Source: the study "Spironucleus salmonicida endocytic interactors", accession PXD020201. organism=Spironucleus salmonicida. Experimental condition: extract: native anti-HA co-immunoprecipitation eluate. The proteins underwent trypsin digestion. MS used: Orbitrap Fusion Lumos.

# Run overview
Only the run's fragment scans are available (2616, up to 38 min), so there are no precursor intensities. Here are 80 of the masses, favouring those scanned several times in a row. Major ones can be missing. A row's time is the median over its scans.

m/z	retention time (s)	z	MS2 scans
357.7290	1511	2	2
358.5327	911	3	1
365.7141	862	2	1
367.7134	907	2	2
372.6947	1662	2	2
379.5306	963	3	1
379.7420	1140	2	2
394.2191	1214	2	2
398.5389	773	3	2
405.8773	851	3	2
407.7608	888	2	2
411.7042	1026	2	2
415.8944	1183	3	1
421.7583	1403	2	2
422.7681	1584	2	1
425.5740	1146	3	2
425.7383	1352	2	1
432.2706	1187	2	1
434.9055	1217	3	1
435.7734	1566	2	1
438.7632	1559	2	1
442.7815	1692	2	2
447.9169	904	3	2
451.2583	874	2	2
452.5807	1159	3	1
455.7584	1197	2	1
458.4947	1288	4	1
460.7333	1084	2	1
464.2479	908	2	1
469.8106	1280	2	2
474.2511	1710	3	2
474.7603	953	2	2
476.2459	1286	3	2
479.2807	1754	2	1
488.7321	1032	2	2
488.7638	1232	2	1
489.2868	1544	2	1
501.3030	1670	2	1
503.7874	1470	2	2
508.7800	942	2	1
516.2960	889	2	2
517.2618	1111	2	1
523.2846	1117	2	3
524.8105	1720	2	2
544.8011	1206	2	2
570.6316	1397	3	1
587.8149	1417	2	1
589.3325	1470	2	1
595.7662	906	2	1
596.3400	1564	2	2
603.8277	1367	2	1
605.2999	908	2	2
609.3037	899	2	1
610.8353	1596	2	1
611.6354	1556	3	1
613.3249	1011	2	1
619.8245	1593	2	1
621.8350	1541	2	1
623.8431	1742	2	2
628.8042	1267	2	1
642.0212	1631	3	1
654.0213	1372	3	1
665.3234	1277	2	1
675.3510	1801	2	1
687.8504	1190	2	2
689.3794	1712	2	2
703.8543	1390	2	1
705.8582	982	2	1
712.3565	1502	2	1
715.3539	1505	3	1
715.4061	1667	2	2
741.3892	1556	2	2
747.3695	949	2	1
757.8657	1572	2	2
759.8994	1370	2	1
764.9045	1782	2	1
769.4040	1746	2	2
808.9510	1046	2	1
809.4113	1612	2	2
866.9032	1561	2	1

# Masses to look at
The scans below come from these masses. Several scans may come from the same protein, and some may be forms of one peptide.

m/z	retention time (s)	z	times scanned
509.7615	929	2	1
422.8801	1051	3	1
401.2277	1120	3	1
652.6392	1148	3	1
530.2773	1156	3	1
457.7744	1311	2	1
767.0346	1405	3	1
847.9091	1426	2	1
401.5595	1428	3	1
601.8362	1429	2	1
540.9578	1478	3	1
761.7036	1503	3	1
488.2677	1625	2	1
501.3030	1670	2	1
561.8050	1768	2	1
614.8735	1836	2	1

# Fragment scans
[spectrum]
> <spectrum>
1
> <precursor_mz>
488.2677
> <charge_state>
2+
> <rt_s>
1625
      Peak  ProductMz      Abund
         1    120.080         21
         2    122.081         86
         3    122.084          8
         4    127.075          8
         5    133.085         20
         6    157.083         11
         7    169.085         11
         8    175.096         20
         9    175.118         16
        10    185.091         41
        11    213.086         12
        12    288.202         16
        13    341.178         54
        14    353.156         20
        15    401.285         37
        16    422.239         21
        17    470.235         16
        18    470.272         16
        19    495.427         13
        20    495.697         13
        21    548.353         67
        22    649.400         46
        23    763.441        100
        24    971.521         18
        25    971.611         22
Peptide call: DPNTFLLR
Confidence in the match: 0.99
Not ruled out: n/a
Protein: Nucleolar GTP-binding protein 2 (SS50377_10904, V6M616)
Marked peaks: 175.12 y1, 288.20 y2, 401.29 y3, 548.35 y4, 649.40 y5, 763.44 y6, 213.09 b2, 422.24 y7-NH3^2+, 185.09 a2, 120.08 Imm-F

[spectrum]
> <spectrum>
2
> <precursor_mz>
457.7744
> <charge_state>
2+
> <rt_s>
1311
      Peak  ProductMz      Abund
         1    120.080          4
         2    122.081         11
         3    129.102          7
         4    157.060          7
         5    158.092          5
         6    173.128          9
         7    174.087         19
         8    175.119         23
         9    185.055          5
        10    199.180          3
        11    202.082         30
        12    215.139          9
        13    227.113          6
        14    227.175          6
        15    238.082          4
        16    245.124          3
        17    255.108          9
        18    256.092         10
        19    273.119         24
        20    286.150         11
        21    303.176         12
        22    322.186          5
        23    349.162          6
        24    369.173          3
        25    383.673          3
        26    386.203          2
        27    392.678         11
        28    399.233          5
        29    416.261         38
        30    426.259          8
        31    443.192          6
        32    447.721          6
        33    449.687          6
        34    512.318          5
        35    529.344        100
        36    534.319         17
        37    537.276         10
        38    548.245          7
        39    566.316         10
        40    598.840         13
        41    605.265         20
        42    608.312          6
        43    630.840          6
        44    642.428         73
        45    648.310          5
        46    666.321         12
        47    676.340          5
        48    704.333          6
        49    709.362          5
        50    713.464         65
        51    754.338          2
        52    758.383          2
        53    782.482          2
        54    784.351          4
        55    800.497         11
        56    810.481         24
Peptide call: NSAILLQR
Confidence in the match: 0.99
Not ruled out: n/a
Protein: Uncharacterized protein (SS50377_12490, V6LSD2)
Marked peaks: 175.12 y1, 303.18 y2, 416.26 y3, 529.34 y4, 642.43 y5, 713.46 y6, 800.50 y7, 202.08 b2, 273.12 b3, 386.20 b4, 158.09 y1-NH3, 286.15 y2-NH3, 399.23 y3-NH3, 512.32 y4-NH3, 782.48 y7-H2O, 185.06 b2-NH3, 255.11 b3-H2O, 256.09 b3-NH3, 369.17 b4-NH3, 174.09 a2, 245.12 a3, 199.18 int IL-CO, 227.18 int IL

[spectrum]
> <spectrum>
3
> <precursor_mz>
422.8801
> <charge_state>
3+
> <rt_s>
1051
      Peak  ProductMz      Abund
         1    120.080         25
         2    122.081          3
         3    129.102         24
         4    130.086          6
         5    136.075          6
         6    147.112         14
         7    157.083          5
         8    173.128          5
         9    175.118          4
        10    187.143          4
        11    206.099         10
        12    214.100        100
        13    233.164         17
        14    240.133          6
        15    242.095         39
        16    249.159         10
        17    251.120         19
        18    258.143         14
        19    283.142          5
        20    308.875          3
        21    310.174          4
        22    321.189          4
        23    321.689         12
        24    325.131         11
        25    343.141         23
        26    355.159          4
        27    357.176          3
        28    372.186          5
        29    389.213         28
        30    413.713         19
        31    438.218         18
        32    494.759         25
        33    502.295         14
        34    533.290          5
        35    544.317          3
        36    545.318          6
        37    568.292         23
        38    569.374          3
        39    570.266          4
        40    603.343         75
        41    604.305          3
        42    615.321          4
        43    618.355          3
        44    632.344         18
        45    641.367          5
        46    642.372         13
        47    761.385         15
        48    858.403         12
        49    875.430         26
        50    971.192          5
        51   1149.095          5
Peptide call: MFINESNRQK
Confidence in the match: 0.98
Not ruled out: n/a
Protein: Uncharacterized protein (SS50377_12490, V6LSD2)
Marked peaks: 147.11 y1, 632.34 y5, 761.39 y6, 875.43 y7, 438.22 y7^2+, 494.76 y8^2+, 568.29 y9^2+, 129.10 y1-H2O, 130.09 y1-NH3, 258.14 y2-NH3, 615.32 y5-NH3, 858.40 y7-NH3, 251.12 a2, 357.18 int INE, 120.08 Imm-F

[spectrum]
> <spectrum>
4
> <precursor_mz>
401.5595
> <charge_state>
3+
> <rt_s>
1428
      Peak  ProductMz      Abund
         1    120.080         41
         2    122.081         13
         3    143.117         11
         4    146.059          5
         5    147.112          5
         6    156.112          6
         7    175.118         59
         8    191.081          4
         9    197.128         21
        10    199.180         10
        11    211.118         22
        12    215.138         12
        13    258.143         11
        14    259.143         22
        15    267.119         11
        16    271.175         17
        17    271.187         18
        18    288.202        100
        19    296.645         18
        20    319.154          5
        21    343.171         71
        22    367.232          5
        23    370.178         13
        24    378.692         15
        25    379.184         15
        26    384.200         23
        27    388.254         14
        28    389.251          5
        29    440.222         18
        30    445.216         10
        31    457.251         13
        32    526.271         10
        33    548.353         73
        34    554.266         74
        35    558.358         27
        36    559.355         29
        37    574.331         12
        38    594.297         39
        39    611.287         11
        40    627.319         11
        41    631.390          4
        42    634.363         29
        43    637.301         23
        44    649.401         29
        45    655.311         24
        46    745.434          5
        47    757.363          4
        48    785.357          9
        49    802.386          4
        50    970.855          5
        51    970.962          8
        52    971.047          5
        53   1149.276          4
Compared with scan 1, the neutral mass is about 227.14 Da heavier. Recurring here: scan 1's y1, y2, y4 and y5. Moved by the same mass: that scan's b2 to 440.22 (b4 here).
Peptide call: ARDPNTFLLR
Confidence in the match: 0.99
Not ruled out: n/a
Protein: Nucleolar GTP-binding protein 2 (SS50377_10904, V6M616)
Marked peaks: 175.12 y1, 288.20 y2, 548.35 y4, 649.40 y5, 343.17 b3, 440.22 b4, 554.27 b5, 655.31 b6, 802.39 b7, 271.18 y2-NH3, 631.39 y5-H2O, 745.43 y6-H2O, 211.12 b2-NH3, 637.30 b6-H2O, 319.15 b6-H2O^2+, 785.36 b7-NH3, 526.27 a5, 627.32 a6, 120.08 Imm-F

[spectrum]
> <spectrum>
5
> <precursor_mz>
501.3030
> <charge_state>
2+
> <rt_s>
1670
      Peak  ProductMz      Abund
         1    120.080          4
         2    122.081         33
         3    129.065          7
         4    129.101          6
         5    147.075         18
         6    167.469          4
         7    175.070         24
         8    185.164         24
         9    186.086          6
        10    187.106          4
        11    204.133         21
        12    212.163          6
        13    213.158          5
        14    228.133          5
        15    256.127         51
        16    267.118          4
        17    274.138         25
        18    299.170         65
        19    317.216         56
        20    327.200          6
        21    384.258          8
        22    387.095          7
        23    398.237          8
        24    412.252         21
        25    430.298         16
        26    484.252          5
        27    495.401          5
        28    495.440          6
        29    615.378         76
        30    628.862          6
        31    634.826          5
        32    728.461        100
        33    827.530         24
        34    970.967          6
Peptide call: SSVINAIIGK
Confidence in the match: 0.99
Not ruled out: n/a
Protein: Nucleolar GTP-binding protein 2 (SS50377_10904, V6M616)
Marked peaks: 204.13 y2, 317.22 y3, 430.30 y4, 615.38 y6, 728.46 y7, 827.53 y8, 175.07 b2, 274.14 b3, 129.10 y1-H2O, 187.11 y2-NH3, 256.13 b3-H2O, 147.08 a2, 185.16 int VI-CO, 186.09 int NA, 213.16 int VI, 228.13 int IN, 299.17 int INA, 327.20 int VIN, 398.24 int VINA, 412.25 int INAI

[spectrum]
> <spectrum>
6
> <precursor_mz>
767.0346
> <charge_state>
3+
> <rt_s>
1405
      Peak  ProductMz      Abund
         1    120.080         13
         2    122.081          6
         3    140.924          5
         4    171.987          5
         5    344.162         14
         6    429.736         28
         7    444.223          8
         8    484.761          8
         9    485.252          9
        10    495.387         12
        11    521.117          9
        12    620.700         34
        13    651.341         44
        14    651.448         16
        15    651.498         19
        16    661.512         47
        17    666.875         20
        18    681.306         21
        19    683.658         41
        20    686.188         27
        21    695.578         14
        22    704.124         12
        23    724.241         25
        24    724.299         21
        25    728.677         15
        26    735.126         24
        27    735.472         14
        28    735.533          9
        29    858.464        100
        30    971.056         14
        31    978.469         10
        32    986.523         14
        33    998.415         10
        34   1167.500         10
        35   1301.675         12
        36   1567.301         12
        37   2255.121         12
Peptide call: M[Oxidation]PVYTSSTDPAFQPDITKER
Confidence in the match: 0.60
Not ruled out: n/a
Protein: Uncharacterized protein (SS50377_12490, V6LSD2), if the peptide is right
Marked peaks: 858.46 y7, 429.74 y7^2+, 986.52 y8, 1301.68 y11, 651.34 y11^2+, 978.47 y17^2+, 344.16 b3, 998.42 b9, 484.76 y8-H2O^2+, 485.25 y8-NH3^2+, 444.22 int PAFQ, 120.08 Imm-F

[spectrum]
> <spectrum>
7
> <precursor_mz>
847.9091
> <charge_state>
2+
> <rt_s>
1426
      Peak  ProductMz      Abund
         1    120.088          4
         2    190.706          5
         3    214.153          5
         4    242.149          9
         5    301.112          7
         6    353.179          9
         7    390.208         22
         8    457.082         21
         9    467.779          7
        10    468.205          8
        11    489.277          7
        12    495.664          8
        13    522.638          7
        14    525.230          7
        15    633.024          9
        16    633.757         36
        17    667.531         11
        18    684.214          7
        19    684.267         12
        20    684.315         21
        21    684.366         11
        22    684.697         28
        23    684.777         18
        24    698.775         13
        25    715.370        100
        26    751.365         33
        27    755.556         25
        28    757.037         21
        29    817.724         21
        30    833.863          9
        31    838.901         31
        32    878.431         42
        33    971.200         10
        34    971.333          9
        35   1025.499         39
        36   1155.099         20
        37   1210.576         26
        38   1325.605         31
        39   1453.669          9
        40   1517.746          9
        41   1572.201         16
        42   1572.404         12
Peptide call: QLQDGQFYPEVSQR
Confidence in the match: 0.99
Not ruled out: n/a
Protein: Uncharacterized protein (SS50377_12490, V6LSD2)
Marked peaks: 390.21 y3, 489.28 y4, 715.37 y6, 878.43 y7, 1025.50 y8, 1210.58 y10, 1325.61 y11, 1453.67 y12, 242.15 b2, 353.18 b3-NH3, 468.21 b4-NH3, 525.23 b5-NH3, 214.15 a2, 838.90 precursor-H2O^2+, 301.11 int QDG

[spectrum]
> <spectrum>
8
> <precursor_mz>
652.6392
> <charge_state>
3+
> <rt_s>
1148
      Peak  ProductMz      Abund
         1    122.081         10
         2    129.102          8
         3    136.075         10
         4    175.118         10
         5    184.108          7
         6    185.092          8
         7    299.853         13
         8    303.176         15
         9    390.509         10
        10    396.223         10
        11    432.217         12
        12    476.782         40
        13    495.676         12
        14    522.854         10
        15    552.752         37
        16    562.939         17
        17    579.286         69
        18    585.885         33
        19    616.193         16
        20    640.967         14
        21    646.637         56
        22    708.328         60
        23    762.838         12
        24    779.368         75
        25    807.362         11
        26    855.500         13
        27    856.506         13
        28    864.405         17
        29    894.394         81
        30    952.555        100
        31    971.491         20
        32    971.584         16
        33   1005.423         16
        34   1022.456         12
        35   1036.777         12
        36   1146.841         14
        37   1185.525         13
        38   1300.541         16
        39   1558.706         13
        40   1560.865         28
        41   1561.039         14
Peptide call: QTLANKDYQDAEFEQR
Confidence in the match: 0.99
Not ruled out: n/a
Protein: Uncharacterized protein (SS50377_12490, V6LSD2)
Marked peaks: 175.12 y1, 303.18 y2, 432.22 y3, 579.29 y4, 708.33 y5, 779.37 y6, 894.39 y7, 1022.46 y8, 1185.53 y9, 1300.54 y10, 807.36 y13^2+, 762.84 b13^2+, 1005.42 y8-NH3, 396.22 b4-H2O, 646.64 precursor-H2O^3+, 136.08 Imm-Y

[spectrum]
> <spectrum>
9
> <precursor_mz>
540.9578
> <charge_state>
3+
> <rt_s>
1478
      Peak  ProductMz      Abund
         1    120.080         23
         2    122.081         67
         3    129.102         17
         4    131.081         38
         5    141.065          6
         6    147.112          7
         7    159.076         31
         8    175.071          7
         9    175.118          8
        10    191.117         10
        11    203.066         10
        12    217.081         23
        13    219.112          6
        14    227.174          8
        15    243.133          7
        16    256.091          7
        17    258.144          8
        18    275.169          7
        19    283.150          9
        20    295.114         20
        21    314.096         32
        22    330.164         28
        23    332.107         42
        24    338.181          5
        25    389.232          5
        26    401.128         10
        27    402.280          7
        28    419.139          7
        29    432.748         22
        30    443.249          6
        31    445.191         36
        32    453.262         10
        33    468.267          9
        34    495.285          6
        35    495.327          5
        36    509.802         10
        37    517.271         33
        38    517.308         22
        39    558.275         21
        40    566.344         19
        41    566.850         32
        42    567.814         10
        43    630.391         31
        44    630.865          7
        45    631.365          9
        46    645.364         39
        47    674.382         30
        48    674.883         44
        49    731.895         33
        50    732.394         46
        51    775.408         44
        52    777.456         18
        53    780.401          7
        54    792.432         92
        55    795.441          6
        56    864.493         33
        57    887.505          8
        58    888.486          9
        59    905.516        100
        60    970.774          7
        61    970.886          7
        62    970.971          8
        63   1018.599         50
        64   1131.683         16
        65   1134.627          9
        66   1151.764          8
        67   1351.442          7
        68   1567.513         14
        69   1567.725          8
Peptide call: ASDSELILFKNQQK
Confidence in the match: 0.99
Not ruled out: n/a
Protein: Nucleolar GTP-binding protein 2 (SS50377_10904, V6M616)
Marked peaks: 147.11 y1, 275.17 y2, 517.27 y4, 645.36 y5, 792.43 y6, 905.52 y7, 453.26 y7^2+, 1018.60 y8, 509.80 y8^2+, 1131.68 y9, 566.34 y9^2+, 630.87 y10^2+, 674.38 y11^2+, 731.90 y12^2+, 775.41 y13^2+, 159.08 b2, 129.10 y1-H2O, 258.14 y2-NH3, 888.49 y7-NH3, 141.07 b2-H2O, 256.09 b3-H2O, 131.08 a2, 175.07 int SD-CO, 203.07 int SD, 217.08 int SE, 227.17 int LI, 243.13 int EL, 314.10 int DSE-H2O, 330.16 int SEL, 332.11 int DSE, 419.14 int SDSE, 443.25 int SELI, 445.19 int DSEL, 120.08 Imm-F, 631.37 y10^2+ M+1, 674.88 y11^2+ M+1, 732.39 y12^2+ M+1

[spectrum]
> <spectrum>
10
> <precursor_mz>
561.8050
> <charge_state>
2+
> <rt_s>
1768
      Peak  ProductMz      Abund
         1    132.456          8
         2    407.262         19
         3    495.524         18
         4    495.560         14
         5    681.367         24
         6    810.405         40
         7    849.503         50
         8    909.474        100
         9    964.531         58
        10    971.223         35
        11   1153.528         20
Peptide call: ASDSELILFK
Confidence in the match: 0.90
Not ruled out: n/a
Protein: Nucleolar GTP-binding protein 2 (SS50377_10904, V6M616)
Marked peaks: 407.26 y3, 849.50 y7, 964.53 y8

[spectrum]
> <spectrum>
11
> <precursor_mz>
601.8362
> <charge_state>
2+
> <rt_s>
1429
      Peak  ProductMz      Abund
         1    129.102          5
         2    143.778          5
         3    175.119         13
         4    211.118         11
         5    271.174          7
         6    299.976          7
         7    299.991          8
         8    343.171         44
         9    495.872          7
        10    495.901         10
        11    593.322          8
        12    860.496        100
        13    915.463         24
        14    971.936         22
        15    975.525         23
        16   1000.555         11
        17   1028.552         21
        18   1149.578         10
Peptide call: ARDPNTFLLR
Confidence in the match: 0.90
Not ruled out: n/a
Protein: Nucleolar GTP-binding protein 2 (SS50377_10904, V6M616)
Marked peaks: 175.12 y1, 860.50 y7, 975.53 y8, 343.17 b3, 915.46 b8, 1028.55 b9, 271.17 y2-NH3, 211.12 b2-NH3, 1000.56 a9, 593.32 precursor-NH3^2+

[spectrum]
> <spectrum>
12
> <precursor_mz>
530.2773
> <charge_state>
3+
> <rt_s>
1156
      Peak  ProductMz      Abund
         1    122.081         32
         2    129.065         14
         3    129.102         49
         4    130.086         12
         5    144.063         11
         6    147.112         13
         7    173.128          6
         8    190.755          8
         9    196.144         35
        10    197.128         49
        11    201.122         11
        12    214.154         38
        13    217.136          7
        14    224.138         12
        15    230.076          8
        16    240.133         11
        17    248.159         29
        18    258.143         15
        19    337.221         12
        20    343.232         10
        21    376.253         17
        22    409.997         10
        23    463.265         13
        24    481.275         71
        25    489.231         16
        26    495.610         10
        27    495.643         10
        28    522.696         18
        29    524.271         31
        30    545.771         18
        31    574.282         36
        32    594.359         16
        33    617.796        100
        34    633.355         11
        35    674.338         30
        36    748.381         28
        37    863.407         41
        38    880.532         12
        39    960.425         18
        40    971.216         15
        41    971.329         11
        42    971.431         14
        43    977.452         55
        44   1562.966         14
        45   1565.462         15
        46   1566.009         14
Peptide call: QILSGINDDQEKTK
Confidence in the match: 0.99
Not ruled out: n/a
Protein: Uncharacterized protein (SS50377_13332, V6LPC2)
Marked peaks: 147.11 y1, 248.16 y2, 376.25 y3, 633.36 y5, 748.38 y6, 863.41 y7, 977.45 y8, 489.23 y8^2+, 545.77 y9^2+, 574.28 y10^2+, 617.80 y11^2+, 674.34 y12^2+, 129.10 y1-H2O, 130.09 y1-NH3, 960.43 y8-NH3, 224.14 b2-H2O, 337.22 b3-H2O, 481.28 b5-H2O, 594.36 b6-H2O, 214.15 a2, 524.27 precursor-H2O^3+, 173.13 int LS-CO, 201.12 int LS, 230.08 int ND, 240.13 int EK-H2O, 258.14 int EK

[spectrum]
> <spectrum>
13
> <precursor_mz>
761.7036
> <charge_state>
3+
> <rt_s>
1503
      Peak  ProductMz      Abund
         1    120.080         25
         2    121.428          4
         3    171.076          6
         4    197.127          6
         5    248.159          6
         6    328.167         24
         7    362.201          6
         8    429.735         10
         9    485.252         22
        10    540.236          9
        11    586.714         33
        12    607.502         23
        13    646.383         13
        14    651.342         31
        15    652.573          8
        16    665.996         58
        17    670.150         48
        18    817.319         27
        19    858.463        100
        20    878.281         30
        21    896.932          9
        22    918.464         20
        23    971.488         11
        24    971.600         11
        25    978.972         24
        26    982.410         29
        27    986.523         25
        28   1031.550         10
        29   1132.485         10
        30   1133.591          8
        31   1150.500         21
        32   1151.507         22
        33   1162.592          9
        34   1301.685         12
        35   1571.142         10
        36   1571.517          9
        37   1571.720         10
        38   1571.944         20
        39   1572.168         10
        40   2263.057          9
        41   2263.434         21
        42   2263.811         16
Peptide call: MPVYTSSTDPAFQPDITKER
Confidence in the match: 0.90
Not ruled out: n/a
Protein: Uncharacterized protein (SS50377_12490, V6LSD2)
Marked peaks: 646.38 y5, 858.46 y7, 429.74 y7^2+, 986.52 y8, 1133.59 y9, 1301.69 y11, 651.34 y11^2+, 896.93 y16^2+, 328.17 b3, 982.41 b9, 1150.50 b11, 485.25 y8-NH3^2+, 1132.49 b11-H2O, 197.13 int PV, 120.08 Imm-F, 1151.51 b11 M+1

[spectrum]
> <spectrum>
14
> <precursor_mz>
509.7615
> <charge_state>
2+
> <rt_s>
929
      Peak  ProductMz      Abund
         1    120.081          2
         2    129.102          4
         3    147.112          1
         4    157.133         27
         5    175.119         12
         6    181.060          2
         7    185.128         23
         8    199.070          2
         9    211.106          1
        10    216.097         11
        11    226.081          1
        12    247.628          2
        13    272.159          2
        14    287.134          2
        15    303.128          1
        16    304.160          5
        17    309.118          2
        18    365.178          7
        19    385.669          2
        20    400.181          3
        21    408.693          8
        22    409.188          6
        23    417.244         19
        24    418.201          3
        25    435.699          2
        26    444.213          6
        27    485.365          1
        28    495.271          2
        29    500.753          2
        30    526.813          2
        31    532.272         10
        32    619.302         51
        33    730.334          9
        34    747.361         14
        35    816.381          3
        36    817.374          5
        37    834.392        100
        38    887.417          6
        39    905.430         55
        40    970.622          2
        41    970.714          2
Peptide call: IASQSDLER
Confidence in the match: 0.99
Not ruled out: n/a
Protein: Nucleolar GTP-binding protein 2 (SS50377_10904, V6M616)
Marked peaks: 175.12 y1, 304.16 y2, 417.24 y3, 532.27 y4, 619.30 y5, 747.36 y6, 834.39 y7, 905.43 y8, 185.13 b2, 272.16 b3, 287.13 y2-NH3, 730.33 y6-NH3, 365.18 y6-H2O^2+, 816.38 y7-H2O, 817.37 y7-NH3, 408.69 y7-H2O^2+, 409.19 y7-NH3^2+, 887.42 y8-H2O, 444.21 y8-H2O^2+, 157.13 a2, 500.75 precursor-H2O^2+, 216.10 int SQ, 303.13 int SQS

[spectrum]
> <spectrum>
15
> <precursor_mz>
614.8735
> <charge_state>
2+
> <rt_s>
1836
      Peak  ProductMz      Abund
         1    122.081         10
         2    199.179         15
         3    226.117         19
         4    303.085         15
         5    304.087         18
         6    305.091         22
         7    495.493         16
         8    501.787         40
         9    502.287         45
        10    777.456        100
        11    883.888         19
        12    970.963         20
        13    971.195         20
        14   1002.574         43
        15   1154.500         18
Peptide call: LLPQTFILQR
Confidence in the match: 0.60
Not ruled out: n/a
Protein: Uncharacterized protein (SS50377_12490, V6LSD2), if the peptide is right
Marked peaks: 777.46 y6, 1002.57 y8, 501.79 y8^2+, 199.18 a2, 226.12 int PQ, 502.29 y8^2+ M+1

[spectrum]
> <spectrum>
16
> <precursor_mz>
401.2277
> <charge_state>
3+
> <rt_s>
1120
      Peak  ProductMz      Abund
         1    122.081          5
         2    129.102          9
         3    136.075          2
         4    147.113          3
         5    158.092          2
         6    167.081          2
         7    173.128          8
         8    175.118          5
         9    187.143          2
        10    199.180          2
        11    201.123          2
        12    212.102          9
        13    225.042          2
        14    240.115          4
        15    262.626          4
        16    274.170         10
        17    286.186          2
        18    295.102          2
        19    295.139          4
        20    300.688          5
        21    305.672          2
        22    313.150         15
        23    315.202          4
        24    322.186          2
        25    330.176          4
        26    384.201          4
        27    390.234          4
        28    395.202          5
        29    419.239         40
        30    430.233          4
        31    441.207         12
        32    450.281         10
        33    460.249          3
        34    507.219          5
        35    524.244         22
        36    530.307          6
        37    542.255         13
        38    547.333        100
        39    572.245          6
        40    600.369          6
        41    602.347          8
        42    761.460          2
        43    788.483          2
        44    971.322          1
Peptide call: PNTQTIPFRK
Confidence in the match: 0.99
Not ruled out: n/a
Protein: Nucleolar GTP-binding protein 2 (SS50377_10904, V6M616)
Marked peaks: 147.11 y1, 450.28 y3, 547.33 y4, 274.17 y4^2+, 761.46 y6, 212.10 b2, 313.15 b3, 441.21 b4, 542.26 b5, 129.10 y1-H2O, 286.19 y2-NH3, 530.31 y4-NH3, 295.14 b3-H2O, 524.24 b5-H2O

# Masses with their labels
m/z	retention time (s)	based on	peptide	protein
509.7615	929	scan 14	IASQSDLER	Nucleolar GTP-binding protein 2 (V6M616)
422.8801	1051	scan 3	MFINESNRQK	Uncharacterized protein (V6LSD2)
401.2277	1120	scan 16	PNTQTIPFRK	Nucleolar GTP-binding protein 2 (V6M616)
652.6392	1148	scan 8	QTLANKDYQDAEFEQR	Uncharacterized protein (V6LSD2)
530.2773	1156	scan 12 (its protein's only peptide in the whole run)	QILSGINDDQEKTK	Uncharacterized protein (V6LPC2) (rests on one peptide)
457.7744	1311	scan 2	NSAILLQR	Uncharacterized protein (V6LSD2)
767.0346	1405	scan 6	M[Oxidation]PVYTSSTDPAFQPDITKER (uncertain)	Uncharacterized protein (V6LSD2), if the peptide is right
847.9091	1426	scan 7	QLQDGQFYPEVSQR	Uncharacterized protein (V6LSD2)
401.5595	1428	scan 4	ARDPNTFLLR	Nucleolar GTP-binding protein 2 (V6M616)
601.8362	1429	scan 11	ARDPNTFLLR	Nucleolar GTP-binding protein 2 (V6M616)
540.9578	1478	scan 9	ASDSELILFKNQQK	Nucleolar GTP-binding protein 2 (V6M616)
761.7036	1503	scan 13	MPVYTSSTDPAFQPDITKER	Uncharacterized protein (V6LSD2)
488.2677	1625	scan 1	DPNTFLLR	Nucleolar GTP-binding protein 2 (V6M616)
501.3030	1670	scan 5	SSVINAIIGK	Nucleolar GTP-binding protein 2 (V6M616)
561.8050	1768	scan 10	ASDSELILFK	Nucleolar GTP-binding protein 2 (V6M616)
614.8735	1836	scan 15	LLPQTFILQR (uncertain)	Uncharacterized protein (V6LSD2), if the peptide is right

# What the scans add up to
- Scans 1, 4, 5, 9, 10, 11, 14 and 16: 7 peptides of Nucleolar GTP-binding protein 2 (SS50377_10904, V6M616). These scans cover residues 2-11, 69-77, 85-94, 301-310 and 467-480 of its 644 residues.
- Scans 2, 3, 7, 8 and 13: 5 peptides of Uncharacterized protein (SS50377_12490, V6LSD2). These scans cover residues 149-158, 206-219, 234-249, 329-336 and 446-465 of its 562 residues. Scans 6 and 15 may belong here too.